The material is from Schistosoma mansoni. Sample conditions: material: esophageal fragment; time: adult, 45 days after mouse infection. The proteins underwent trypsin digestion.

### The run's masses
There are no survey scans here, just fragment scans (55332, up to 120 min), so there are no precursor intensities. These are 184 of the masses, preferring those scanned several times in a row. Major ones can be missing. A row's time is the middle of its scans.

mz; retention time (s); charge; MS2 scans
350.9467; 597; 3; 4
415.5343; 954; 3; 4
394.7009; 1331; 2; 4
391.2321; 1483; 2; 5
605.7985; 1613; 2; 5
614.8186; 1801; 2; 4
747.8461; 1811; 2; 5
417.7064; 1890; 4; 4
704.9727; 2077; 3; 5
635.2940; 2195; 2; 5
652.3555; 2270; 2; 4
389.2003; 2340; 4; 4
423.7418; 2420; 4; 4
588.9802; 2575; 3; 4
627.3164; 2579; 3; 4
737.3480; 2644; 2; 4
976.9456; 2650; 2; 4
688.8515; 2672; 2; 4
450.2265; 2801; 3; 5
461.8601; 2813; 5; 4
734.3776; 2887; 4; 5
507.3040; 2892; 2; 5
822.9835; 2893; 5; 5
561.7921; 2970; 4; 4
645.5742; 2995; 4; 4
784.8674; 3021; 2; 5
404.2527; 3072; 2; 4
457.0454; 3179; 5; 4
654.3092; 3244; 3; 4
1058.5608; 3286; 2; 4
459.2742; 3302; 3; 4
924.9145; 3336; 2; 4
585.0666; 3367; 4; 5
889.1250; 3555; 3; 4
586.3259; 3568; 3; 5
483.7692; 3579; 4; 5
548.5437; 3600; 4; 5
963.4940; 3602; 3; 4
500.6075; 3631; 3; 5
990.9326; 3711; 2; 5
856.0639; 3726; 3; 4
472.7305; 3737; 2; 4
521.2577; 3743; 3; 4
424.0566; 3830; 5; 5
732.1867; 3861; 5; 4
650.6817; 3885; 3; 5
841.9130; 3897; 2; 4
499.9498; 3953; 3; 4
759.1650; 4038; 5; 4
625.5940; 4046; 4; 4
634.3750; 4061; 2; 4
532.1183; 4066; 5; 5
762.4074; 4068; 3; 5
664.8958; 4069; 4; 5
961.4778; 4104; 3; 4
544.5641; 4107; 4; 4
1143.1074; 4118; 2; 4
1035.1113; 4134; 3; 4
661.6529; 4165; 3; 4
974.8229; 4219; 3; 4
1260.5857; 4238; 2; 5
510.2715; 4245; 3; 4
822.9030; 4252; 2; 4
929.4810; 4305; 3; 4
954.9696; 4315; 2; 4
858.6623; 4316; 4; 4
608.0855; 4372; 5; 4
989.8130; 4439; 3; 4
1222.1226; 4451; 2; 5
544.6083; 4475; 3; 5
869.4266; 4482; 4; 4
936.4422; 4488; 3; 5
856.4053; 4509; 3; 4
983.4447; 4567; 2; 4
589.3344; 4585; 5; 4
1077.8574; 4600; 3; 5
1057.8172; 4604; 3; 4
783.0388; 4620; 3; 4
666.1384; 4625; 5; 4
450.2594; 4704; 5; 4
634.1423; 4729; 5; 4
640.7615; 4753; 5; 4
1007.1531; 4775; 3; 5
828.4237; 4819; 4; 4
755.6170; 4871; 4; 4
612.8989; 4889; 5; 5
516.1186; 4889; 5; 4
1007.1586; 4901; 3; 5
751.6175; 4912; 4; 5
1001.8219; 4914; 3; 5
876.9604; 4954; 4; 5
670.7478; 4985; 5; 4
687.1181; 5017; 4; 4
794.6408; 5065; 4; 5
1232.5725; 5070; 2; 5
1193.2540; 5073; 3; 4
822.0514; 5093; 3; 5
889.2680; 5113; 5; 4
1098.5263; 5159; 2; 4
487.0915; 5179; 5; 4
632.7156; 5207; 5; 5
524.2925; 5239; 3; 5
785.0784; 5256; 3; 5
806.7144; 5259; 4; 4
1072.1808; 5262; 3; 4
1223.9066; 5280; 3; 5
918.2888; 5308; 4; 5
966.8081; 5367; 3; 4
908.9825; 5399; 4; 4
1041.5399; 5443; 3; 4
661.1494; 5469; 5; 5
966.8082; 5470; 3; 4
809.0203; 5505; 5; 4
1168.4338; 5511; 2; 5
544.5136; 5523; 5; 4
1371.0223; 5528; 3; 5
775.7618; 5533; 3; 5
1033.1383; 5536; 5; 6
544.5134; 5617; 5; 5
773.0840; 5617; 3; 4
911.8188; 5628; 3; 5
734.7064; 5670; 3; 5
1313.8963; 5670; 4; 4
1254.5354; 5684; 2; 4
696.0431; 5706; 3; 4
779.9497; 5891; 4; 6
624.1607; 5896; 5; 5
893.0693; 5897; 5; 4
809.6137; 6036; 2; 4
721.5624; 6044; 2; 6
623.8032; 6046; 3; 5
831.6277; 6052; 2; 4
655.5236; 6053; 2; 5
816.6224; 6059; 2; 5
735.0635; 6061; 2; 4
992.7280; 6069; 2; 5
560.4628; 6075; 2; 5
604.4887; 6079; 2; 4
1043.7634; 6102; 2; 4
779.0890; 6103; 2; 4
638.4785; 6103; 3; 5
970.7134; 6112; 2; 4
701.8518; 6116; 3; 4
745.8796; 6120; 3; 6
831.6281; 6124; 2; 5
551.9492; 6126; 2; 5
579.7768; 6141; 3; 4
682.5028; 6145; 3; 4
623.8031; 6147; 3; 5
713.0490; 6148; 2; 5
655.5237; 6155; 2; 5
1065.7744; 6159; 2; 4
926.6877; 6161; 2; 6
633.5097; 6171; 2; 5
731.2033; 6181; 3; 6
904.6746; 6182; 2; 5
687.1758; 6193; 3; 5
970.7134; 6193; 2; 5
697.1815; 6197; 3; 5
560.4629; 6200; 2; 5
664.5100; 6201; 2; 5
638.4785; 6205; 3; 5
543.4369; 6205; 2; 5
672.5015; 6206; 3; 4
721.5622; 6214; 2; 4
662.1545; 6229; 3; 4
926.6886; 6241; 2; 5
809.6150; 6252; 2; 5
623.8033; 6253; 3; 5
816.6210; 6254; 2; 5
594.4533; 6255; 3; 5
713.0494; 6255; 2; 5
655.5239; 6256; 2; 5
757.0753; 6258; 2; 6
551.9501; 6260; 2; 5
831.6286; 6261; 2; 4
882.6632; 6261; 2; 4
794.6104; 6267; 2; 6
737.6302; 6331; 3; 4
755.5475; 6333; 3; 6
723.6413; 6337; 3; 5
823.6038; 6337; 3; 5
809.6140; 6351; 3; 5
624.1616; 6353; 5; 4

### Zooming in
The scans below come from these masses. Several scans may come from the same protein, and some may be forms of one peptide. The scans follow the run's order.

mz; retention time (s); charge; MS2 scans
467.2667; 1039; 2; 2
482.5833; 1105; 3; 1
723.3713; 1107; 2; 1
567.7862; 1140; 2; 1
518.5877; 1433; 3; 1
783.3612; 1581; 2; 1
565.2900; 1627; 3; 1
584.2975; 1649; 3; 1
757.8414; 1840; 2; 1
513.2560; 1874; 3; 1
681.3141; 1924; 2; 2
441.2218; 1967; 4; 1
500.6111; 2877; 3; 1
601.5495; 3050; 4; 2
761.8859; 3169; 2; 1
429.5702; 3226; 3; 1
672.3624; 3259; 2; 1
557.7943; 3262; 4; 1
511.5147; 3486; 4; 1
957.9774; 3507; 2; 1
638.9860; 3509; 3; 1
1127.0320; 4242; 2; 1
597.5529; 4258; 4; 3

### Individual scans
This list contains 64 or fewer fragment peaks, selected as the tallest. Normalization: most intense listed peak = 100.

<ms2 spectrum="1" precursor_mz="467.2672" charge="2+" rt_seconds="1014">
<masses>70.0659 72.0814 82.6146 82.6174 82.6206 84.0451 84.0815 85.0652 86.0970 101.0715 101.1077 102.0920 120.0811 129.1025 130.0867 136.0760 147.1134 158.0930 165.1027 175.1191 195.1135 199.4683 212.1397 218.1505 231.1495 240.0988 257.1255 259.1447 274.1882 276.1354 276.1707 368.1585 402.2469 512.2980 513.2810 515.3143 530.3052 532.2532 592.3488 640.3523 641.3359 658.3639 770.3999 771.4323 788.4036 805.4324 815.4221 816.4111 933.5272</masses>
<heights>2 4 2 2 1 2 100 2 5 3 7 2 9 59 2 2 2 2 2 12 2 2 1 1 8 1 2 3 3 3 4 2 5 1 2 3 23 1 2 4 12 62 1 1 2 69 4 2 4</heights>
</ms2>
Ions assigned: 175.1191 y1 +R | 274.1882 y2 +V | 402.2469 y3 +Q | 530.3052 y4 +Q | 658.3639 y5 +Q | 805.4324 y6 +F | 276.1707 b2 +KF | 158.0930 y1-NH3 | 512.2980 y4-H2O | 513.2810 y4-NH3 | 641.3359 y5-NH3 | 788.4036 y6-NH3 | 259.1447 b2-NH3 | 101.1077 a1 | 933.5272 p | 257.1255 internal-QQ | 276.1354 internal-FQ | 532.2532 internal-FQQQ | 72.0814 immonium V | 84.0451 immonium Q-NH3 | 84.0815 immonium K-NH3 | 101.0715 immonium Q | 120.0811 immonium F
Call: KFQQQVR
Estimated confidence: 99%
Also possible: nothing close
From: Paramyosin (A0A3Q0KIP4)

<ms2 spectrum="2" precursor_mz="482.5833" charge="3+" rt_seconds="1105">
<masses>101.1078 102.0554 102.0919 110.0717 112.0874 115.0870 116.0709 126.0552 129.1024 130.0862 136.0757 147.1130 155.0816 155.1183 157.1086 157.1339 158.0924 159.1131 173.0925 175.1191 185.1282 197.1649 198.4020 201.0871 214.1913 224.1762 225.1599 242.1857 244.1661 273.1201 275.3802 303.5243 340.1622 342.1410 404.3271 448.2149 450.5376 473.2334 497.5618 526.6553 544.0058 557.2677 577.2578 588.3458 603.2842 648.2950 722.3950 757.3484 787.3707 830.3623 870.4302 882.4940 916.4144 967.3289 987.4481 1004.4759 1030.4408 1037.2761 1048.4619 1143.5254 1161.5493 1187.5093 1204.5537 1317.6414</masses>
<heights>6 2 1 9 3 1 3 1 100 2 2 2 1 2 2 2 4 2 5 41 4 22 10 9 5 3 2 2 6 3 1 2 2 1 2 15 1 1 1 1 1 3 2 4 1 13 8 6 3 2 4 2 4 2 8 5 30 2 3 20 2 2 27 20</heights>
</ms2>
Ions assigned: 175.1191 y1 +R | 448.2149 y4 +ASD | 577.2578 y5 +E | 648.2950 y6 +A | 1004.4759 y9 +AER | 1204.5537 y11 +AE | 1317.6414 y12 +I | 242.1857 b2 +KI | 157.1086 y1-H2O | 158.0924 y1-NH3 | 273.1201 y2-NH3 | 787.3707 y7-NH3 | 916.4144 y8-NH3 | 987.4481 y9-NH3 | 224.1762 b2-H2O | 225.1599 b2-NH3 | 101.1078 a1 | 214.1913 a2 | 102.0554 immonium E | 112.0874 immonium R-NH3
Call: KIAEAERAEASDR
Estimated confidence: 99%
Also possible: nothing close
From: Paramyosin (A0A3Q0KIP4)

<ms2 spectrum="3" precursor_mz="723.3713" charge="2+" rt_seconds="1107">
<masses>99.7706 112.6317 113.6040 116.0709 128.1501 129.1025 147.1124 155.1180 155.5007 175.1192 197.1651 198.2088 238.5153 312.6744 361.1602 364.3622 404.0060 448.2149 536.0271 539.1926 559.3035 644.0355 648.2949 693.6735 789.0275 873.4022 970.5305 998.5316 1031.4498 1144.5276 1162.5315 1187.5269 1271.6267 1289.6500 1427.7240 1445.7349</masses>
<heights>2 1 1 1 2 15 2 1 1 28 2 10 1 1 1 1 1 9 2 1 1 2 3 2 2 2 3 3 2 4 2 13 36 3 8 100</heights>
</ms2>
The same neutral mass as scan 2, at another charge and at about the same time. The peaks in common include scan 2's y1, y4 and y6.
Ions assigned: 175.1192 y1 +R | 448.2149 y4 +ASD | 648.2949 y6 +AE | 998.5316 b9 | 1271.6267 b12 +ASD | 1187.5269 y11-NH3 | 312.6744 b6-H2O++ | 970.5305 a9 | 1445.7349 p
Call: KIAEAERAEASDR
Estimated confidence: 90%
Also possible: nothing close
From: Paramyosin (A0A3Q0KIP4)

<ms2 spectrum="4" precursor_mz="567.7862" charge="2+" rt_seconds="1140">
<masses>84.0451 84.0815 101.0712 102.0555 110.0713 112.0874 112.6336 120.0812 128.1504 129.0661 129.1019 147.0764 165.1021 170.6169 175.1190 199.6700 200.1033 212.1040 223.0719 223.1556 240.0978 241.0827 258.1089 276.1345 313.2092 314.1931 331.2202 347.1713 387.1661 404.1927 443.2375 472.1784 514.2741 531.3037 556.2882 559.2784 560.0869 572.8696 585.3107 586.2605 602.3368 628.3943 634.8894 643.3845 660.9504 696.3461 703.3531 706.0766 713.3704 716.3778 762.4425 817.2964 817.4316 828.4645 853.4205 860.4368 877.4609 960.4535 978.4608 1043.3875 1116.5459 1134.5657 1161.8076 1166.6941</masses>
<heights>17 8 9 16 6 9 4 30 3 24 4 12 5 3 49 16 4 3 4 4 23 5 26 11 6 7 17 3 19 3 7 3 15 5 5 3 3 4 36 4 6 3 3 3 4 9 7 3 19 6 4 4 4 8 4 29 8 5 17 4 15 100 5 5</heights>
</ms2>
Ions assigned: 175.1190 y1 +R | 331.2202 y2 +R | 531.3037 y4 +AE | 602.3368 y5 +A | 877.4609 y7 +FQ | 258.1089 b2 +EQ | 960.4535 b8 | 313.2092 y2-H2O | 314.1931 y2-NH3 | 443.2375 y3-NH3 | 514.2741 y4-NH3 | 585.3107 y5-NH3 | 713.3704 y6-NH3 | 860.4368 y7-NH3 | 240.0978 b2-H2O | 241.0827 b2-NH3 | 387.1661 b3-H2O | 586.2605 b5-H2O | 102.0555 a1 | 559.2784 p-NH3++ | 1134.5657 p | 200.1033 internal-QA | 276.1345 internal-QF | 347.1713 internal-FQA | 404.1927 internal-QFQ | 84.0451 immonium E-H2O | 101.0712 immonium Q | 112.0874 immonium R-NH3 | 120.0812 immonium F
Call: EQFQAAERR
Estimated confidence: 99%
Also possible: nothing close
From: Paramyosin (A0A3Q0KIP4)

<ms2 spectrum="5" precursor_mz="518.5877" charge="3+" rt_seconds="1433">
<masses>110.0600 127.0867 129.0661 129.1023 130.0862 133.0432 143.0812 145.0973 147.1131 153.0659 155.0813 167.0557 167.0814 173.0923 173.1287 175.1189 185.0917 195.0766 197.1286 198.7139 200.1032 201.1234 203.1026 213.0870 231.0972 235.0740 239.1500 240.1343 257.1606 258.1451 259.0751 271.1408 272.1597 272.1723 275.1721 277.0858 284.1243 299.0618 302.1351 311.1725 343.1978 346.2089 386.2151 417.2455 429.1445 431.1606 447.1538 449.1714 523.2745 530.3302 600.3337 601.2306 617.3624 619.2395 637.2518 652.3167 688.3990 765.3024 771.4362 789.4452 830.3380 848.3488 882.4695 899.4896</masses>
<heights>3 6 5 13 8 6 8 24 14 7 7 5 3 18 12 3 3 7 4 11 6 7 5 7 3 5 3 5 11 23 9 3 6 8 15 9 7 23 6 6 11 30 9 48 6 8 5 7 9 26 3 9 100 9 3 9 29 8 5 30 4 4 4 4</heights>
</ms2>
Ions assigned: 147.1131 y1 +K | 275.1721 y2 +Q | 346.2089 y3 +A | 417.2455 y4 +A | 530.3302 y5 +L | 617.3624 y6 +S | 688.3990 y7 +A | 789.4452 y8 +T | 173.0923 b2 +AT | 302.1351 b3 +E | 449.1714 b4 +M(+15.99) | 637.2518 b6 +ST | 765.3024 b7 +Q | 129.1023 y1-H2O | 130.0862 y1-NH3 | 257.1606 y2-H2O | 258.1451 y2-NH3 | 600.3337 y6-NH3 | 771.4362 y8-H2O | 899.4896 y9-H2O | 155.0813 b2-H2O | 284.1243 b3-H2O | 431.1606 b4-H2O | 619.2395 b6-H2O | 848.3488 b8-H2O | 145.0973 a2 | 143.0812 internal-AA | 173.1287 internal-SL-CO | 200.1032 internal-AQ | 201.1234 internal-SL | 203.1026 internal-TE-CO | 213.0870 internal-TE-H2O | 231.0972 internal-TE | 235.0740 internal-M(+15.99)S | 259.0751 internal-EM(+15.99)-H2O | 271.1408 internal-AAQ | 272.1597 internal-ASL | 277.0858 internal-EM(+15.99) | 343.1978 internal-ASLA
Call: ATEM(+15.99)STQTASLAAQK
Estimated confidence: 99%
Also possible: nothing close
From: Paramyosin (A0A3Q0KIP4)

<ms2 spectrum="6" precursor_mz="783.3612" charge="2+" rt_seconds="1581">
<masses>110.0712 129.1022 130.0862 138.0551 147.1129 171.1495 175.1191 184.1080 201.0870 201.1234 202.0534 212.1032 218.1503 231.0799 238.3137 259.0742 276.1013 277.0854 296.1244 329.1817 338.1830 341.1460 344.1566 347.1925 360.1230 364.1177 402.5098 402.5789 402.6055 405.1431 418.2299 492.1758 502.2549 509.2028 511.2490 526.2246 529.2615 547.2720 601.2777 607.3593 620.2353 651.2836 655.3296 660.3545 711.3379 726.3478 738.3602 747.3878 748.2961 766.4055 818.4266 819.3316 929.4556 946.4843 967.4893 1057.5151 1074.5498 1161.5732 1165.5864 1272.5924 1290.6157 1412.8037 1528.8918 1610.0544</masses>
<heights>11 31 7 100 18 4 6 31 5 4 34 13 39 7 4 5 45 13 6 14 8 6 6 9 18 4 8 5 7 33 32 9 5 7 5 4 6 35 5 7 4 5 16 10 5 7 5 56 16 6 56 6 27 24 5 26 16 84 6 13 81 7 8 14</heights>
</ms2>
Ions assigned: 147.1129 y1 +K | 218.1503 y2 +A | 347.1925 y3 +E | 418.2299 y4 +A | 547.2720 y5 +E | 660.3545 y6 +L | 747.3878 y7 +S | 818.4266 y8 +A | 946.4843 y9 +Q | 1074.5498 y10 +Q | 1161.5732 y11 +S | 1290.6157 y12 +E | 276.1013 b2 +(+57.02)-AM(+15.99) | 405.1431 b3 +E | 492.1758 b4 +S | 620.2353 b5 +Q | 748.2961 b6 +Q | 819.3316 b7 +A | 129.1022 y1-H2O | 130.0862 y1-NH3 | 201.1234 y2-NH3 | 329.1817 y3-H2O | 529.2615 y5-H2O | 929.4556 y9-NH3 | 1057.5151 y10-NH3 | 212.1032 b2-CH4SO | 341.1460 b3-CH4SO | 201.0870 internal-EA | 259.0742 internal-M(+15.99)E-H2O | 277.0854 internal-M(+15.99)E | 344.1566 internal-SQQ | 364.1177 internal-M(+15.99)ES
Call: (+57.02)-AM(+15.99)ESQQASLEAEAK
Estimated confidence: 80%
Also possible: nothing close
From: Paramyosin (A0A3Q0KIP4), if the peptide is right

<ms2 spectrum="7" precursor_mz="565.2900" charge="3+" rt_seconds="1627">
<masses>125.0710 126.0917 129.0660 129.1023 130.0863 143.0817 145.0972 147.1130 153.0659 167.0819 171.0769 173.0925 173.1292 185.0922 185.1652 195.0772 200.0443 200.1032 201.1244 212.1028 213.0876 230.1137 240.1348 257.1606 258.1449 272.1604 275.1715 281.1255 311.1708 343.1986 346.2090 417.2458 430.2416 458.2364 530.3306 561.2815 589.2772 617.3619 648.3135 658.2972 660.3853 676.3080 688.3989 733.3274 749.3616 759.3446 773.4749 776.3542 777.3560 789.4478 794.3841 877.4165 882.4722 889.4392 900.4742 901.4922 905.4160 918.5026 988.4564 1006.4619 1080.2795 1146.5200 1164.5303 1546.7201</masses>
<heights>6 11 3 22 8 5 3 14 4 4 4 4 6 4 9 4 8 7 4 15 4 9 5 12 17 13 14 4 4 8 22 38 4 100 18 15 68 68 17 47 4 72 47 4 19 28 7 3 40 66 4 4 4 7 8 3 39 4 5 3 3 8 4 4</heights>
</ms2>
Against scan 5, this peptide measures about 140.11 Da heavier. Recurring here: that scan's y1, y2, y3, y4, y5, y6, y7 and y8. Moved by the same mass: scan 5's b4 to 589.2772 (b5 here), b6 to 777.3560 (b7 here), b7 to 905.4160 (b8 here).
Ions assigned: 147.1130 y1 +K | 275.1715 y2 +Q | 346.2090 y3 +A | 417.2458 y4 +A | 530.3306 y5 +L | 617.3619 y6 +S | 688.3989 y7 +A | 789.4478 y8 +T | 458.2364 b4 | 589.2772 b5 +M | 676.3080 b6 +S | 777.3560 b7 +T | 905.4160 b8 +Q | 1006.4619 b9 +T | 1164.5303 b11 +AS | 129.1023 y1-H2O | 130.0863 y1-NH3 | 257.1606 y2-H2O | 258.1449 y2-NH3 | 900.4742 y9-NH3 | 658.2972 b6-H2O | 759.3446 b7-H2O | 988.4564 b9-H2O | 1146.5200 b11-H2O | 430.2416 a4 | 561.2815 a5 | 648.3135 a6 | 749.3616 a7 | 877.4165 a8 | 143.0817 internal-AA | 145.0972 internal-AT-CO | 173.0925 internal-AT | 173.1292 internal-SL-CO | 200.1032 internal-AQ | 201.1244 internal-SL | 212.1028 internal-TQ-H2O | 230.1137 internal-TQ | 272.1604 internal-ASL | 343.1986 internal-ASLA
Call: RATEMSTQTASLAAQK
Estimated confidence: 99%
Also possible: nothing close
From: Paramyosin (A0A3Q0KIP4)

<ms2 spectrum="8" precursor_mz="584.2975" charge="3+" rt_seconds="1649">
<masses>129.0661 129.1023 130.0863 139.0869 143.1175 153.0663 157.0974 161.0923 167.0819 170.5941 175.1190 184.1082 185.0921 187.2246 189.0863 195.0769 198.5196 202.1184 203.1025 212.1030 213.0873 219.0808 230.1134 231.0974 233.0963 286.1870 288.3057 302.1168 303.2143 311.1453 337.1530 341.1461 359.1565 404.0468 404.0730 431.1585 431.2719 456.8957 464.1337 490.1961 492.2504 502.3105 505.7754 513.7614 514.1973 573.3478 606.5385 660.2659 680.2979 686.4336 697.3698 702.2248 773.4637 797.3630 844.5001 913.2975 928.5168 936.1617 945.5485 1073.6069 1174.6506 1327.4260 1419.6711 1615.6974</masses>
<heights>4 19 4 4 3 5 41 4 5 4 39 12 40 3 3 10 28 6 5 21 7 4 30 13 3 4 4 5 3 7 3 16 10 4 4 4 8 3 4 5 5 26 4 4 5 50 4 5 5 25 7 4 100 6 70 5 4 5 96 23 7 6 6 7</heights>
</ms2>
Ions assigned: 175.1190 y1 +R | 303.2143 y2 +K | 431.2719 y3 +Q | 502.3105 y4 +A | 573.3478 y5 +A | 686.4336 y6 +L | 773.4637 y7 +S | 844.5001 y8 +A | 945.5485 y9 +T | 1073.6069 y10 +Q | 1174.6506 y11 +T | 129.0661 b1 +(+57.02)-A | 230.1134 b2 +T | 359.1565 b3 +E | 490.1961 b4 +M | 286.1870 y2-NH3 | 928.5168 y9-NH3 | 212.1030 b2-H2O | 341.1461 b3-H2O | 660.2659 b6-H2O | 202.1184 a2 | 161.0923 internal-ST-CO | 189.0863 internal-ST | 203.1025 internal-TE-CO | 213.0873 internal-TE-H2O | 219.0808 internal-MS | 231.0974 internal-TE
Call: (+57.02)-ATEMSTQTASLAAQKR
Estimated confidence: 85%
Also possible: nothing close
From: Paramyosin (A0A3Q0KIP4)

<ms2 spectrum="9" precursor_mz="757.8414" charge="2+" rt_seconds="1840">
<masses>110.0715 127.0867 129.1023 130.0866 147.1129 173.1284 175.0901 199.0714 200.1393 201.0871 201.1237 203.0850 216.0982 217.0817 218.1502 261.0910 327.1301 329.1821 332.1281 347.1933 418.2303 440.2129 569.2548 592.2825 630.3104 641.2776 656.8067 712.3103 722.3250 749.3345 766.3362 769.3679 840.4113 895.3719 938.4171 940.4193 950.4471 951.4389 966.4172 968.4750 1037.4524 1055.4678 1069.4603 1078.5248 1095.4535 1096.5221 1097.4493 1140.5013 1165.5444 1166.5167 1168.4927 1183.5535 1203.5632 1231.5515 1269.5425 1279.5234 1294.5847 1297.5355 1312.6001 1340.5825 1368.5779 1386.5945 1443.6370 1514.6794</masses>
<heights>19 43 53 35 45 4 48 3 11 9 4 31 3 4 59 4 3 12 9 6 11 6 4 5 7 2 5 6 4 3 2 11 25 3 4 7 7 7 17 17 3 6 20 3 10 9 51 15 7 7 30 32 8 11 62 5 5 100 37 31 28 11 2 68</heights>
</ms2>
Ions assigned: 147.1129 y1 +K | 218.1502 y2 +A | 347.1933 y3 +E | 418.2303 y4 +A | 569.2548 y5 +E(+21.98) | 769.3679 y7 +SL | 840.4113 y8 +A | 968.4750 y9 +Q | 1096.5221 y10 +Q | 1183.5535 y11 +S | 592.2825 y11++ | 1312.6001 y12 +E | 656.8067 y12++ | 1443.6370 y13 +M | 722.3250 y13++ | 203.0850 b2 +AM | 332.1281 b3 +E | 1097.4493 b10 | 1168.4927 b11 +A | 1297.5355 b12 +E | 1368.5779 b13 +A | 129.1023 y1-H2O | 130.0866 y1-NH3 | 200.1393 y2-H2O | 201.1237 y2-NH3 | 329.1821 y3-H2O | 951.4389 y9-NH3 | 1078.5248 y10-H2O | 1165.5444 y11-H2O | 1294.5847 y12-H2O | 1279.5234 b12-H2O | 175.0901 a2 | 1069.4603 a10 | 1140.5013 a11 | 1269.5425 a12 | 1340.5825 a13 | 749.3345 p-NH3++ | 1514.6794 p | 199.0714 internal-ES-H2O | 201.0871 internal-AE | 216.0982 internal-SQ | 217.0817 internal-ES | 261.0910 internal-ME
Call: AMESQQASLEAEAK with a sodium ion in place of a proton (+21.982 Da) (unlocalised)
Estimated confidence: 90%
Also possible: nothing close
From: Paramyosin (A0A3Q0KIP4)

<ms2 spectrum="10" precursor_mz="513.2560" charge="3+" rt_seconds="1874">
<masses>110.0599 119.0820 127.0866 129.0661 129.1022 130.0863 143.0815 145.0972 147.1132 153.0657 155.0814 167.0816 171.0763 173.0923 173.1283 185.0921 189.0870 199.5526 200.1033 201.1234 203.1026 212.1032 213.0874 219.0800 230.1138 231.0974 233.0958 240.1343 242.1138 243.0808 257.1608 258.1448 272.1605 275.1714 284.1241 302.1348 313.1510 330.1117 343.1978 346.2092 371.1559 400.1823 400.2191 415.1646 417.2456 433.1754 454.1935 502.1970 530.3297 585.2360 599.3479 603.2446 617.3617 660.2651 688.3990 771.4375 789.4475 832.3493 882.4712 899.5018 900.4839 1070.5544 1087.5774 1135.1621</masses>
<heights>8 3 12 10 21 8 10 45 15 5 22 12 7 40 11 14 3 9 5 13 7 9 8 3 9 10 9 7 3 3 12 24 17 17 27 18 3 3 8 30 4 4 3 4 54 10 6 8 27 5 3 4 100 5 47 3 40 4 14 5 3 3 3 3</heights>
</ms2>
Compared with scan 5, this peptide measures about 16.00 Da lighter. The peaks in common include scan 5's y1, y2, y3, y4, y5, y6, y7 and y8. Shifted by that mass: that scan's b4 to 433.1754.
Ions assigned: 147.1132 y1 +K | 275.1714 y2 +Q | 346.2092 y3 +A | 417.2456 y4 +A | 530.3297 y5 +L | 617.3617 y6 +S | 688.3990 y7 +A | 789.4475 y8 +T | 173.0923 b2 +AT | 302.1348 b3 +E | 433.1754 b4 +M | 129.1022 y1-H2O | 130.0863 y1-NH3 | 257.1608 y2-H2O | 258.1448 y2-NH3 | 400.2191 y4-NH3 | 599.3479 y6-H2O | 771.4375 y8-H2O | 899.5018 y9-H2O | 900.4839 y9-NH3 | 1087.5774 y11-H2O | 155.0814 b2-H2O | 284.1241 b3-H2O | 415.1646 b4-H2O | 502.1970 b5-H2O | 603.2446 b6-H2O | 832.3493 b8-H2O | 145.0972 a2 | 143.0815 internal-AA | 171.0763 internal-ST-H2O | 173.1283 internal-SL-CO | 189.0870 internal-ST | 200.1033 internal-AQ | 201.1234 internal-SL | 203.1026 internal-TE-CO | 212.1032 internal-TQ-H2O | 213.0874 internal-TE-H2O | 219.0800 internal-MS | 230.1138 internal-TQ | 231.0974 internal-TE | 272.1605 internal-ASL | 343.1978 internal-ASLA
Call: ATEMSTQTASLAAQK
Estimated confidence: 99%
Also possible: nothing close
From: Paramyosin (A0A3Q0KIP4)

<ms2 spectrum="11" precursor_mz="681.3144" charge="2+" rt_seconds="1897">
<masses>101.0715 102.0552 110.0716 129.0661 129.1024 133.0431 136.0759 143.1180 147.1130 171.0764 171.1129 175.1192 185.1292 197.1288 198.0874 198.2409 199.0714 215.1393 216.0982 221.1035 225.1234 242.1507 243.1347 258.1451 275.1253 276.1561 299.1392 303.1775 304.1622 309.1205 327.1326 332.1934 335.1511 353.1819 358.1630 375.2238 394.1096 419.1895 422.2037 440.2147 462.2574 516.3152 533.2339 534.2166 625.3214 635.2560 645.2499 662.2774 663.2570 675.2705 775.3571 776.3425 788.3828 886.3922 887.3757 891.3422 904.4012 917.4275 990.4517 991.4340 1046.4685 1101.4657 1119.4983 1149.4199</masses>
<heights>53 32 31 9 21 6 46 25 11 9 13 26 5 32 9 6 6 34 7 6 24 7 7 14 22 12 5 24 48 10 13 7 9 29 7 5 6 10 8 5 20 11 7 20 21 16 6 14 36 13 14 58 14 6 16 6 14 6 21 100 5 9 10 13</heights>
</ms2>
Ions assigned: 175.1192 y1 +R | 304.1622 y2 +Q(+0.98) | 419.1895 y3 +D | 534.2166 y4 +D | 663.2570 y5 +E | 776.3425 y6 +L | 904.4012 y7 +Q | 991.4340 y8 +S | 1119.4983 y9 +Q | 243.1347 b2 +EL | 645.2499 y5-H2O | 886.3922 y7-H2O | 887.3757 y7-NH3 | 225.1234 b2-H2O | 353.1819 b3-H2O | 440.2147 b4-H2O | 102.0552 a1 | 215.1393 a2 | 198.0874 internal-QS-H2O | 216.0982 internal-QS | 242.1507 internal-LQ | 358.1630 internal-LED | 101.0715 immonium Q
Call: ELQSQLEDDQ(+0.98)R
Estimated confidence: 98%
Also possible: nothing close
From: Paramyosin (A0A3Q0KIP4)

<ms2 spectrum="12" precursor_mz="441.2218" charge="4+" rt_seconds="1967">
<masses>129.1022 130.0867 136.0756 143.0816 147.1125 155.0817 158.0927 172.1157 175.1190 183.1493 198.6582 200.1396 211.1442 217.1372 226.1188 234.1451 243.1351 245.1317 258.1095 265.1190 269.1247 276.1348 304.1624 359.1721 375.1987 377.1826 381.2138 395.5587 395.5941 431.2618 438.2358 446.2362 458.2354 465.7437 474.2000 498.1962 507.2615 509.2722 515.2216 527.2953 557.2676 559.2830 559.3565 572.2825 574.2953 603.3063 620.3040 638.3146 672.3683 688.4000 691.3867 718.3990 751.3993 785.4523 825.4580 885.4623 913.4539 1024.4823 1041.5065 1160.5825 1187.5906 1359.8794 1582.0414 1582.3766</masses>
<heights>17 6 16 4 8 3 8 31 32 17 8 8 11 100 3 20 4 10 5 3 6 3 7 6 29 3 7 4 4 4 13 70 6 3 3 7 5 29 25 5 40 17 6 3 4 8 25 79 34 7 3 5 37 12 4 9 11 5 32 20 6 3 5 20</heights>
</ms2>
Ions assigned: 175.1190 y1 +R | 304.1624 y2 +E | 375.1987 y3 +A | 446.2362 y4 +A | 574.2953 y5 +Q | 515.2216 b4 | 913.4539 b7 +LRE | 1041.5065 b8 +Q | 158.0927 y1-NH3 | 557.2676 y5-NH3 | 498.1962 b4-NH3 | 1024.4823 b8-NH3 | 527.2953 internal-LREQ
Call: QRDDLREQFQAAER
Estimated confidence: 99%
Also possible: nothing close
From: Paramyosin (A0A3Q0KIP4)

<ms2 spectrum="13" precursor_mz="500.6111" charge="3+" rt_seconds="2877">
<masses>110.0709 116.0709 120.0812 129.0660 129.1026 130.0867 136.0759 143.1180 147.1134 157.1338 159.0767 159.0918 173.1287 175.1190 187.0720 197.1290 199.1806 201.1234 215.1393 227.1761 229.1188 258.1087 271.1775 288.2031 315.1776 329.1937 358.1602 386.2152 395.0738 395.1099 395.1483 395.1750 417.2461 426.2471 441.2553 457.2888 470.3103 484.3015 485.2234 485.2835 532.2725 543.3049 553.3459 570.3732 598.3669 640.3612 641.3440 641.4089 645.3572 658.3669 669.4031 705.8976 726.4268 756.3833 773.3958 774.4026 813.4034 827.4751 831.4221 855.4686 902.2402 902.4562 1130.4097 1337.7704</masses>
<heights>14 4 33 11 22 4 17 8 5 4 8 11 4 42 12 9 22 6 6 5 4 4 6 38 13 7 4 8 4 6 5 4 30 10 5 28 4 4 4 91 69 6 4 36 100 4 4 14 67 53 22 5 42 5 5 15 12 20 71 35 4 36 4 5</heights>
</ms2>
Ions assigned: 175.1190 y1 +R | 288.2031 y2 +L | 417.2461 y3 +E | 532.2725 y4 +D | 645.3572 y5 +L | 774.4026 y6 +E | 831.4221 y7 +G | 902.4562 y8 +A | 386.2152 b3 +(+57.02)-RAT | 485.2835 b4 +V | 598.3669 b5 +L | 669.4031 b6 +A | 726.4268 b7 +G | 855.4686 b8 +E | 271.1775 y2-NH3 | 756.3833 y6-H2O | 813.4034 y7-H2O | 457.2888 a4 | 570.3732 a5 | 641.4089 a6 | 827.4751 a8 | 129.0660 internal-AG | 159.0767 internal-GE-CO | 173.1287 internal-TV-CO | 187.0720 internal-GE | 201.1234 internal-TV | 229.1188 internal-LD | 258.1087 internal-AGE | 358.1602 internal-ELD
Call: (+57.02)-RATVLAGELDELR
Estimated confidence: 65%
Also possible: nothing close
From: Paramyosin (A0A3Q0KIP4), if the peptide is right

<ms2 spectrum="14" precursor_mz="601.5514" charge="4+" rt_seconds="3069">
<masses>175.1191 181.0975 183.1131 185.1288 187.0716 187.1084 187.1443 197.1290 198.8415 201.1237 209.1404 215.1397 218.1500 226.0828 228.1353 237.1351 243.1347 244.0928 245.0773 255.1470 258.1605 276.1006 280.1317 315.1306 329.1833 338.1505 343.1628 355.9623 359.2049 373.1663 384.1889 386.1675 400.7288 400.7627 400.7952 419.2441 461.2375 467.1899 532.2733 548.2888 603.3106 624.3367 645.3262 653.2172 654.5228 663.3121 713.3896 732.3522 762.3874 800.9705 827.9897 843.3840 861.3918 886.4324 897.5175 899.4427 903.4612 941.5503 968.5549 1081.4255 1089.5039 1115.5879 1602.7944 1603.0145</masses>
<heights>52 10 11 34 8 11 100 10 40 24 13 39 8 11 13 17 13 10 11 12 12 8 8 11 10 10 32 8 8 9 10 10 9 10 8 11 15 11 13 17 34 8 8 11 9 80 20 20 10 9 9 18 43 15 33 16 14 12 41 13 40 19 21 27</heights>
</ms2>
Ions assigned: 218.1500 y2 +AK | 461.2375 y4 +NE | 532.2733 y5 +A | 603.3106 y6 +A | 732.3522 y7 +E | 861.3918 y8 +E | 1089.5039 y10 +DL | 713.3896 b6 | 897.5175 b8 +LA | 968.5549 b9 +A | 1115.5879 b10 +M(+15.99) | 201.1237 y2-NH3 | 329.1833 y3-H2O | 843.3840 y8-H2O | 315.1306 internal-QAD | 386.1675 internal-EAAN
Call: RKLEADLAAM(+15.99)QADLEEAANEAK
Estimated confidence: 99%
Also possible: nothing close
From: Paramyosin (A0A3Q0KIP4)

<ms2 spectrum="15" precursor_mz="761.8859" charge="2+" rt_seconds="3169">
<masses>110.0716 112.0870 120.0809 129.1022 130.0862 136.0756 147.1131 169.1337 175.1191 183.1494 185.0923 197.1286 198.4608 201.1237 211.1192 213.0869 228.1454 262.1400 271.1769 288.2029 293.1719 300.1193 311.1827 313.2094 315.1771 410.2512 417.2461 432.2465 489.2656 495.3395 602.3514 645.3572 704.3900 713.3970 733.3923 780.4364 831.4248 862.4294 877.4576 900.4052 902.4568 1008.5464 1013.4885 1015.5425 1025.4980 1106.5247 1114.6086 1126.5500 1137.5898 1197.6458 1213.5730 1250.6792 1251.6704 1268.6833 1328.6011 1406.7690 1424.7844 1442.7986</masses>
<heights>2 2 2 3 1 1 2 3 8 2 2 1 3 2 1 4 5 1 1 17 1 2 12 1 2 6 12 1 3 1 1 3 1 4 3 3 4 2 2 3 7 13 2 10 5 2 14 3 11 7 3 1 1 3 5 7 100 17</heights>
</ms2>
Ions assigned: 175.1191 y1 +R | 288.2029 y2 +L | 417.2461 y3 +E | 645.3572 y5 +LD | 831.4248 y7 +GE | 902.4568 y8 +A | 1015.5425 y9 +L | 1114.6086 y10 +V | 228.1454 b2 +RA | 1106.5247 b10 | 271.1769 y2-NH3 | 1197.6458 y11-H3PO4 | 1268.6833 y12-H3PO4 | 211.1192 b2-NH3 | 311.1827 b3-H3PO4 | 410.2512 b4-H3PO4 | 780.4364 b8-H3PO4 | 1008.5464 b10-H3PO4 | 1137.5898 b11-H3PO4 | 1250.6792 b12-H3PO4 | 112.0870 immonium R-NH3
Call: RAT(+79.97)VLAGELDELR
Estimated confidence: 99%
Also possible: nothing close
From: Paramyosin (A0A3Q0KIP4)

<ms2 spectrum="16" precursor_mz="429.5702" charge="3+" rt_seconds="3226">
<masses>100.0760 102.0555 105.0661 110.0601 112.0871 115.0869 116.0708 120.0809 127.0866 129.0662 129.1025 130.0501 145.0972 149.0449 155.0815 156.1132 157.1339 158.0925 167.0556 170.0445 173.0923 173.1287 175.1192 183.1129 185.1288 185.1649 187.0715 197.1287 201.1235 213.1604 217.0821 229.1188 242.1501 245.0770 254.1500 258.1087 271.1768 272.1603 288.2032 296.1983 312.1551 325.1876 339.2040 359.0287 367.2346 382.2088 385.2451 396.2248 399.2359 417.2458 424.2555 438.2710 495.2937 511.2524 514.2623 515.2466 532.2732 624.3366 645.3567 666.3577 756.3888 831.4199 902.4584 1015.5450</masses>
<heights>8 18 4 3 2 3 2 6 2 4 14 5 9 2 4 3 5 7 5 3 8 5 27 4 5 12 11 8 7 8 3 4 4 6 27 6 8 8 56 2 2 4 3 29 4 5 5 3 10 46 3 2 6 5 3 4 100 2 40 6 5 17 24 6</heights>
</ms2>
Relative to scan 15, this peptide measures about 236.07 Da lighter. Shared peaks include scan 15's y1, y2, y3, y5, y7, y8 and y9.
Ions assigned: 175.1192 y1 +R | 288.2032 y2 +L | 417.2458 y3 +E | 532.2732 y4 +D | 645.3567 y5 +L | 831.4199 y7 +GE | 902.4584 y8 +A | 1015.5450 y9 +L | 173.0923 b2 +AT | 272.1603 b3 +V | 385.2451 b4 +L | 158.0925 y1-NH3 | 271.1768 y2-NH3 | 399.2359 y3-H2O | 514.2623 y4-H2O | 515.2466 y4-NH3 | 756.3888 y6-H2O | 155.0815 b2-H2O | 254.1500 b3-H2O | 367.2346 b4-H2O | 438.2710 b5-H2O | 495.2937 b6-H2O | 624.3366 b7-H2O | 145.0972 a2 | 129.0662 internal-AG | 157.1339 internal-LA-CO | 173.1287 internal-TV-CO | 183.1129 internal-TV-H2O | 185.1288 internal-LA | 185.1649 internal-VL-CO | 187.0715 internal-GE | 201.1235 internal-TV | 213.1604 internal-VL | 217.0821 internal-DE-CO | 229.1188 internal-LD | 242.1501 internal-LAG | 245.0770 internal-DE | 258.1087 internal-AGE | 102.0555 immonium E | 112.0871 immonium R-NH3
Call: ATVLAGELDELR
Estimated confidence: 99%
Also possible: nothing close
From: Paramyosin (A0A3Q0KIP4)

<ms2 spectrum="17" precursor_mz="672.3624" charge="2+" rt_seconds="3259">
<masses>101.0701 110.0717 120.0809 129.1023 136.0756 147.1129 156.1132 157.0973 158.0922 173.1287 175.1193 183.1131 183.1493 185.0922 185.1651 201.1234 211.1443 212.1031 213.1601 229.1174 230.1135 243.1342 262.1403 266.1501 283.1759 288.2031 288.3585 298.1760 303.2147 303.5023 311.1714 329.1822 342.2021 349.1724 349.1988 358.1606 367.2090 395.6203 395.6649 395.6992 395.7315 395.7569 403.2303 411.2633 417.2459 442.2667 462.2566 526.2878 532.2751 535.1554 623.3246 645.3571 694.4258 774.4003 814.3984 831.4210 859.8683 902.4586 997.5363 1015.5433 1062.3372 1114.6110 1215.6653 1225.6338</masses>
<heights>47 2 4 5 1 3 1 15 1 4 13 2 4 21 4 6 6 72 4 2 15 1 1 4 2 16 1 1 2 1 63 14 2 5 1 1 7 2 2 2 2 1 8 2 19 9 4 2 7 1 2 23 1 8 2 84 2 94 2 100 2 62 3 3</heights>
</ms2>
Relative to scan 16, this peptide measures about 57.02 Da heavier. Shared peaks include that scan's y1, y2, y3, y4, y5, y7, y8 and y9. Shifted by that mass: scan 16's b2 to 230.1135, b3 to 329.1822, b4 to 442.2667.
Ions assigned: 175.1193 y1 +R | 288.2031 y2 +L | 417.2459 y3 +E | 532.2751 y4 +D | 645.3571 y5 +L | 774.4003 y6 +E | 831.4210 y7 +G | 902.4586 y8 +A | 1015.5433 y9 +L | 1114.6110 y10 +V | 1215.6653 y11 +T | 230.1135 b2 +(+57.02)-AT | 329.1822 b3 +V | 442.2667 b4 +L | 158.0922 y1-NH3 | 814.3984 y7-NH3 | 997.5363 y9-H2O | 212.1031 b2-H2O | 311.1714 b3-H2O | 101.0701 a1 | 173.1287 internal-TV-CO | 183.1131 internal-TV-H2O | 185.1651 internal-VL-CO | 201.1234 internal-TV | 213.1601 internal-VL | 229.1174 internal-LD | 243.1342 internal-EL | 358.1606 internal-ELD
Call: (+57.02)-ATVLAGELDELR
Estimated confidence: 85%
Also possible: nothing close
From: Paramyosin (A0A3Q0KIP4)

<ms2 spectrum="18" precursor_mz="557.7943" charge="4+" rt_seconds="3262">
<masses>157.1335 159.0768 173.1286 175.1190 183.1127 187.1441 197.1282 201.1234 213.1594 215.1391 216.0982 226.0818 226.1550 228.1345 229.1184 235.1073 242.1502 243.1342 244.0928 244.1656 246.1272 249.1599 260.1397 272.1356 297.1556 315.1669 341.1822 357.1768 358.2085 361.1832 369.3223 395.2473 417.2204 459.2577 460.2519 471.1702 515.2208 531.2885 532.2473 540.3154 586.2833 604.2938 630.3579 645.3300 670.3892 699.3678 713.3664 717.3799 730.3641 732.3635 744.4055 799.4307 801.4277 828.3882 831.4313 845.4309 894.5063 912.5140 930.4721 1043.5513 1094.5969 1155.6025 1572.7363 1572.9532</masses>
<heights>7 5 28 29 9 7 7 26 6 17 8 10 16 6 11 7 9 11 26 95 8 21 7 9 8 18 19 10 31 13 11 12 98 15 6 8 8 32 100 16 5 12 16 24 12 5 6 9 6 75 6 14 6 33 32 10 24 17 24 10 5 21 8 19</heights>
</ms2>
Ions assigned: 175.1190 y1 +R | 417.2204 y4 +GAN | 532.2473 y5 +D | 645.3300 y6 +L | 732.3635 y7 +S | 831.4313 y8 +V | 799.4307 b6 | 912.5140 b7 +I | 1155.6025 b9 +NE | 699.3678 b11++ +LE | 272.1356 y2-NH3 | 515.2208 y5-NH3 | 894.5063 b7-H2O | 173.1286 internal-SL-CO | 183.1127 internal-SL-H2O | 201.1234 internal-SL | 215.1391 internal-LE-CO | 216.0982 internal-QD-CO | 228.1345 internal-IN | 229.1184 internal-DI | 243.1342 internal-LE | 244.0928 internal-QD | 357.1768 internal-QDI
Call: (+57.02)-KKLEQDINELEVSLDGANR
Estimated confidence: 40%
Also possible: KK(+57.02)LEQDINELEVSLDGANR, probability 10%; K(+57.02)KLEQDINELEVSLDGANR, probability 10%
From: Paramyosin (A0A3Q0KIP4), if the peptide is right

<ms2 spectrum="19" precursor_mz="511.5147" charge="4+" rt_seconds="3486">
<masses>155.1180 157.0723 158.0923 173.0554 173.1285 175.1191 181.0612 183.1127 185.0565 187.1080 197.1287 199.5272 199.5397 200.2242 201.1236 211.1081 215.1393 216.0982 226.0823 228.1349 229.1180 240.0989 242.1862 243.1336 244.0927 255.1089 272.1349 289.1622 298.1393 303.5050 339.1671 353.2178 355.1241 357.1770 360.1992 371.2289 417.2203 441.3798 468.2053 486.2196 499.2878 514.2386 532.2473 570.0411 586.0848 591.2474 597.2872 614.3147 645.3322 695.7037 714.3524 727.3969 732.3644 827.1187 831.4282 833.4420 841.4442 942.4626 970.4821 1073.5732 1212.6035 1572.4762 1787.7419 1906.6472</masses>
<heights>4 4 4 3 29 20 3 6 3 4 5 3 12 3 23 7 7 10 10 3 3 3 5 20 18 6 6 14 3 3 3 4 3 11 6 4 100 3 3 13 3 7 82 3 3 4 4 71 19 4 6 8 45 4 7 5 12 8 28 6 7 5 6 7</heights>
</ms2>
Ions assigned: 175.1191 y1 +R | 289.1622 y2 +N | 360.1992 y3 +A | 417.2203 y4 +G | 532.2473 y5 +D | 645.3322 y6 +L | 732.3644 y7 +S | 831.4282 y8 +V | 242.1862 b2 +KL | 371.2289 b3 +E | 499.2878 b4 +Q | 614.3147 b5 +D | 727.3969 b6 +I | 841.4442 b7 +N | 970.4821 b8 +E | 1212.6035 b10 +LE | 158.0923 y1-NH3 | 272.1349 y2-NH3 | 514.2386 y5-H2O | 714.3524 y7-H2O | 942.4626 y9-H2O | 353.2178 b3-H2O | 597.2872 b5-NH3 | 173.0554 internal-DG | 173.1285 internal-SL-CO | 183.1127 internal-SL-H2O | 187.1080 internal-VS | 201.1236 internal-SL | 215.1393 internal-LE-CO | 216.0982 internal-QD-CO | 228.1349 internal-IN | 229.1180 internal-DI | 243.1336 internal-LE | 244.0927 internal-QD | 357.1770 internal-QDI | 486.2196 internal-LEQD
Call: KLEQDINELEVSLDGANR
Estimated confidence: 99%
Also possible: nothing close
From: Paramyosin (A0A3Q0KIP4)

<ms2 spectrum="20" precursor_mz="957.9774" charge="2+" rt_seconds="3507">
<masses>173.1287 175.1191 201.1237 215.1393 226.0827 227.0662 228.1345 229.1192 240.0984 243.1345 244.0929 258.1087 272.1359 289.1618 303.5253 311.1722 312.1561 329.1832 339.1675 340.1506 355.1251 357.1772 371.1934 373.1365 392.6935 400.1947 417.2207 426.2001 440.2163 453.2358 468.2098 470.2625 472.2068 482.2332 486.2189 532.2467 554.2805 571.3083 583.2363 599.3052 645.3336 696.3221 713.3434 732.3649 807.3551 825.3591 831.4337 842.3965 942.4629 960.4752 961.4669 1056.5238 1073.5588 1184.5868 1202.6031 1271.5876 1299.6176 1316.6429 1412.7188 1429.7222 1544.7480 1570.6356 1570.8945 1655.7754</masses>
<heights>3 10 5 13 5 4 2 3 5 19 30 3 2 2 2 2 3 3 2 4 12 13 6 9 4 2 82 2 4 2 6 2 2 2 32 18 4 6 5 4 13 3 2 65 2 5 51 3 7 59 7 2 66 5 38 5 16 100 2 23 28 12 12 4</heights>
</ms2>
Against scan 19, this peptide measures about 128.09 Da lighter. Recurring here: scan 19's y1, y2, y4, y5, y6, y7 and y8. Shifted by that mass: that scan's b3 to 243.1345 (b2 here), b4 to 371.1934 (b3 here), b5 to 486.2189 (b4 here), b6 to 599.3052 (b5 here), b7 to 713.3434 (b6 here).
Ions assigned: 175.1191 y1 +R | 289.1618 y2 +N | 417.2207 y4 +GA | 532.2467 y5 +D | 645.3336 y6 +L | 732.3649 y7 +S | 831.4337 y8 +V | 960.4752 y9 +E | 1073.5588 y10 +L | 1202.6031 y11 +E | 1316.6429 y12 +N | 1429.7222 y13 +I | 1544.7480 y14 +D | 243.1345 b2 +LE | 371.1934 b3 +Q | 486.2189 b4 +D | 599.3052 b5 +I | 713.3434 b6 +N | 842.3965 b7 +E | 272.1359 y2-NH3 | 400.1947 y4-NH3 | 942.4629 y9-H2O | 1056.5238 y10-NH3 | 1184.5868 y11-H2O | 1299.6176 y12-NH3 | 1655.7754 y15-NH3 | 468.2098 b4-H2O | 696.3221 b6-NH3 | 825.3591 b7-NH3 | 215.1393 a2 | 571.3083 a5 | 173.1287 internal-SL-CO | 201.1237 internal-SL | 228.1345 internal-IN | 229.1192 internal-DI | 240.0984 internal-EQ-H2O | 244.0929 internal-QD | 258.1087 internal-EQ | 355.1251 internal-EQD-H2O | 357.1772 internal-QDI | 373.1365 internal-EQD | 470.2625 internal-INEL | 472.2068 internal-DINE
Call: LEQDINELEVSLDGANR
Estimated confidence: 99%
Also possible: nothing close
From: Paramyosin (A0A3Q0KIP4)

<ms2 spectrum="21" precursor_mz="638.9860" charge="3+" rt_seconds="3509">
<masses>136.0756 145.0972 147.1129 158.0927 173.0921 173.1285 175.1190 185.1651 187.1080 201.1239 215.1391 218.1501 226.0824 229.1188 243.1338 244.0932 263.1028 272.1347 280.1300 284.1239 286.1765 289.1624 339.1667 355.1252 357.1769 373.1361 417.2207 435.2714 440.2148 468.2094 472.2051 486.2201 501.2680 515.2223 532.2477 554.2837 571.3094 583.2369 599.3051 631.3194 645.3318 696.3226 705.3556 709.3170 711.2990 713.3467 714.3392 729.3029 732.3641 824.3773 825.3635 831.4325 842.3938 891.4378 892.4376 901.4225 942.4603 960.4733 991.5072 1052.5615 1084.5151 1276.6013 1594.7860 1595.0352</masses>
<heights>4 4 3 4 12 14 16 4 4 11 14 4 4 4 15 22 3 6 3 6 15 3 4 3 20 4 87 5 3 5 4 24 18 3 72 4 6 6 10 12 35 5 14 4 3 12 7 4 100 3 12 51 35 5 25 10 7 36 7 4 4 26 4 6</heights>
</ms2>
Same neutral mass as scan 20, at another charge and at about the same time. Recurring here: scan 20's y1, y2, y4, y5, y6, y7, y8 and y9.
Ions assigned: 175.1190 y1 +R | 289.1624 y2 +N | 417.2207 y4 +GA | 532.2477 y5 +D | 645.3318 y6 +L | 732.3641 y7 +S | 831.4325 y8 +V | 960.4733 y9 +E | 243.1338 b2 +LE | 486.2201 b4 +QD | 599.3051 b5 +I | 713.3467 b6 +N | 842.3938 b7 +E | 1084.5151 b9 +LE | 158.0927 y1-NH3 | 272.1347 y2-NH3 | 515.2223 y5-NH3 | 942.4603 y9-H2O | 468.2094 b4-H2O | 696.3226 b6-NH3 | 824.3773 b7-H2O | 825.3635 b7-NH3 | 215.1391 a2 | 571.3094 a5 | 173.1285 internal-SL-CO | 187.1080 internal-VS | 201.1239 internal-SL | 229.1188 internal-DI | 244.0932 internal-QD | 355.1252 internal-EQD-H2O | 357.1769 internal-QDI | 373.1361 internal-EQD | 472.2051 internal-DINE
Call: LEQDINELEVSLDGANR
Estimated confidence: 99%
Also possible: nothing close
From: Paramyosin (A0A3Q0KIP4)
Likely interfering peptide: TAIVWGFPADAK (2+), giving 147.1129 y1 | 173.0921 b2 | 218.1501 y2 | 286.1765 b3 | 501.2680 y5 | 705.3556 y7 | 891.4378 y8

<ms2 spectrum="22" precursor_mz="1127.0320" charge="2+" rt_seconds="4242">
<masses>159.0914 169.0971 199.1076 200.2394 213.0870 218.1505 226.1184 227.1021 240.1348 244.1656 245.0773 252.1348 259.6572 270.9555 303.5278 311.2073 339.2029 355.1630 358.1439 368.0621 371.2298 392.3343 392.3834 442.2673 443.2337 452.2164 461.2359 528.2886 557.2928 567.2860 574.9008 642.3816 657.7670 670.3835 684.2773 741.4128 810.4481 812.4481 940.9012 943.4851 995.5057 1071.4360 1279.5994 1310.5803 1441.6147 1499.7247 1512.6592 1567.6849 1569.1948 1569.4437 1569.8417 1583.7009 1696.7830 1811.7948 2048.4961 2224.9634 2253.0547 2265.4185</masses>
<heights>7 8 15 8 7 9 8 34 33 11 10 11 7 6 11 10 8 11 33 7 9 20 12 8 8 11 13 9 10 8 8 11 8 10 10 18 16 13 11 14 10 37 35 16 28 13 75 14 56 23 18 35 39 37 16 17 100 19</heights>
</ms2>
Ions assigned: 218.1505 y2 +AK | 461.2359 y4 +NE | 1310.5803 y12 | 1441.6147 y13 +M | 1512.6592 y14 +A | 1583.7009 y15 +A | 1696.7830 y16 +L | 1811.7948 y17 +D | 371.2298 b3 +KLE | 442.2673 b4 +A | 557.2928 b5 +D | 670.3835 b6 +L | 741.4128 b7 +A | 812.4481 b8 +A | 943.4851 b9 +M | 1279.5994 b12 +QAD(+21.98) | 642.3816 a6 | 2253.0547 p
Call: KLEADLAAMQADLEEAANEAK and a sodium ion in place of a proton (+21.982 Da), position not fixed by the fragments
Estimated confidence: 90%
Also possible: nothing close
From: Paramyosin (A0A3Q0KIP4)

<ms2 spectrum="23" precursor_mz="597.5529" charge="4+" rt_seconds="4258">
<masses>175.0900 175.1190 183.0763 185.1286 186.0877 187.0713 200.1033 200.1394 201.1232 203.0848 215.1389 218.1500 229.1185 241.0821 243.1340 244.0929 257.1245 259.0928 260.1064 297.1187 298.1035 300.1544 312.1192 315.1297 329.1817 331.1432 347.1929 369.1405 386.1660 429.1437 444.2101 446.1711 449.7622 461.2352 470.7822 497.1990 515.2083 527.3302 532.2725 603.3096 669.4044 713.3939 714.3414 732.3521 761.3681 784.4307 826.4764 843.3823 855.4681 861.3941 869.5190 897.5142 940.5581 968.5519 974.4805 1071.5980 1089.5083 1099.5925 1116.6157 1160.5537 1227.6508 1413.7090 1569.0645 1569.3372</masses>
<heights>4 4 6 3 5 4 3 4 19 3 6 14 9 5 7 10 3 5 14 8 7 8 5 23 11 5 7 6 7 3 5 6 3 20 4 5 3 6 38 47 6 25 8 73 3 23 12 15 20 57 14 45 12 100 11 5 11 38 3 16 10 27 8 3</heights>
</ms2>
Relative to scan 14, the neutral mass is about 15.99 Da lighter. Shared peaks include scan 14's b9, y2, y4, y5, y6, y7, y8 and y10. Moved by the same mass: scan 14's b10 to 1099.5925.
Ions assigned: 218.1500 y2 +AK | 347.1929 y3 +E | 461.2352 y4 +N | 532.2725 y5 +A | 603.3096 y6 +A | 732.3521 y7 +E | 861.3941 y8 +E | 974.4805 y9 +L | 1089.5083 y10 +D | 527.3302 b4 | 713.3939 b6 +AD | 826.4764 b7 +L | 897.5142 b8 +A | 968.5519 b9 +A | 1099.5925 b10 +M | 1227.6508 b11 +Q | 1413.7090 b13 +AD | 200.1394 y2-H2O | 201.1232 y2-NH3 | 329.1817 y3-H2O | 444.2101 y4-NH3 | 714.3414 y7-H2O | 843.3823 y8-H2O | 869.5190 a8 | 940.5581 a9 | 1071.5980 a10 | 175.0900 internal-AM-CO | 185.1286 internal-LA | 186.0877 internal-AN | 187.0713 internal-AD | 200.1033 internal-QA | 203.0848 internal-AM | 215.1389 internal-LE-CO | 229.1185 internal-DL | 241.0821 internal-EE-H2O | 243.1340 internal-LE | 244.0929 internal-NE | 257.1245 internal-AAN | 259.0928 internal-EE | 260.1064 internal-MQ | 300.1544 internal-ADL | 315.1297 internal-QAD | 331.1432 internal-AMQ | 386.1660 internal-EAAN | 446.1711 internal-MQAD
Call: RKLEADLAAMQADLEEAANEAK
Estimated confidence: 99%
Also possible: nothing close
From: Paramyosin (A0A3Q0KIP4)

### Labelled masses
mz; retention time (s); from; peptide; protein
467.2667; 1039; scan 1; KFQQQVR; Paramyosin (A0A3Q0KIP4)
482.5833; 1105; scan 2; KIAEAERAEASDR; Paramyosin (A0A3Q0KIP4)
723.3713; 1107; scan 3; KIAEAERAEASDR; Paramyosin (A0A3Q0KIP4)
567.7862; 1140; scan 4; EQFQAAERR; Paramyosin (A0A3Q0KIP4)
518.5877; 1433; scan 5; ATEM(+15.99)STQTASLAAQK; Paramyosin (A0A3Q0KIP4)
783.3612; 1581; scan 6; (+57.02)-AM(+15.99)ESQQASLEAEAK (uncertain); Paramyosin (A0A3Q0KIP4), if the peptide is right
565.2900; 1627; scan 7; RATEMSTQTASLAAQK; Paramyosin (A0A3Q0KIP4)
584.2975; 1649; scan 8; (+57.02)-ATEMSTQTASLAAQKR; Paramyosin (A0A3Q0KIP4)
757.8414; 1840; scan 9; AMESQQASLEAEAK and a sodium ion in place of a proton (+21.982 Da), position not fixed by the fragments; Paramyosin (A0A3Q0KIP4)
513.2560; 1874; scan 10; ATEMSTQTASLAAQK; Paramyosin (A0A3Q0KIP4)
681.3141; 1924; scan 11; ELQSQLEDDQ(+0.98)R; Paramyosin (A0A3Q0KIP4)
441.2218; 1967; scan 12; QRDDLREQFQAAER; Paramyosin (A0A3Q0KIP4)
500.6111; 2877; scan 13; (+57.02)-RATVLAGELDELR (uncertain); Paramyosin (A0A3Q0KIP4), if the peptide is right
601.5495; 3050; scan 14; RKLEADLAAM(+15.99)QADLEEAANEAK; Paramyosin (A0A3Q0KIP4)
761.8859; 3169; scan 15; RAT(+79.97)VLAGELDELR; Paramyosin (A0A3Q0KIP4)
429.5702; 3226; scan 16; ATVLAGELDELR; Paramyosin (A0A3Q0KIP4)
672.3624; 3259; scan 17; (+57.02)-ATVLAGELDELR; Paramyosin (A0A3Q0KIP4)
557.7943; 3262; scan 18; (+57.02)-KKLEQDINELEVSLDGANR (only a guess); Paramyosin (A0A3Q0KIP4), if the peptide is right
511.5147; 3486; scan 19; KLEQDINELEVSLDGANR; Paramyosin (A0A3Q0KIP4)
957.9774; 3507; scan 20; LEQDINELEVSLDGANR; Paramyosin (A0A3Q0KIP4)
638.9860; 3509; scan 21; LEQDINELEVSLDGANR; Paramyosin (A0A3Q0KIP4)
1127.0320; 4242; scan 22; KLEADLAAMQADLEEAANEAK with a sodium ion in place of a proton (+21.982 Da) (unlocalised); Paramyosin (A0A3Q0KIP4)
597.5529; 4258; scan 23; RKLEADLAAMQADLEEAANEAK; Paramyosin (A0A3Q0KIP4)

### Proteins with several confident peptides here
- Scans 1, 2, 3, 4, 5, 7, 8, 9, 10, 11, 12, 14, 15, 16, 17, 19, 20, 21, 22 and 23: 15 peptides of Paramyosin (A0A3Q0KIP4). These scans cover residues 1579-1592, 1603-1620, 1631-1675 and 1686-1735 of its 1946 residues. Scans 6, 13 and 18 may belong here too.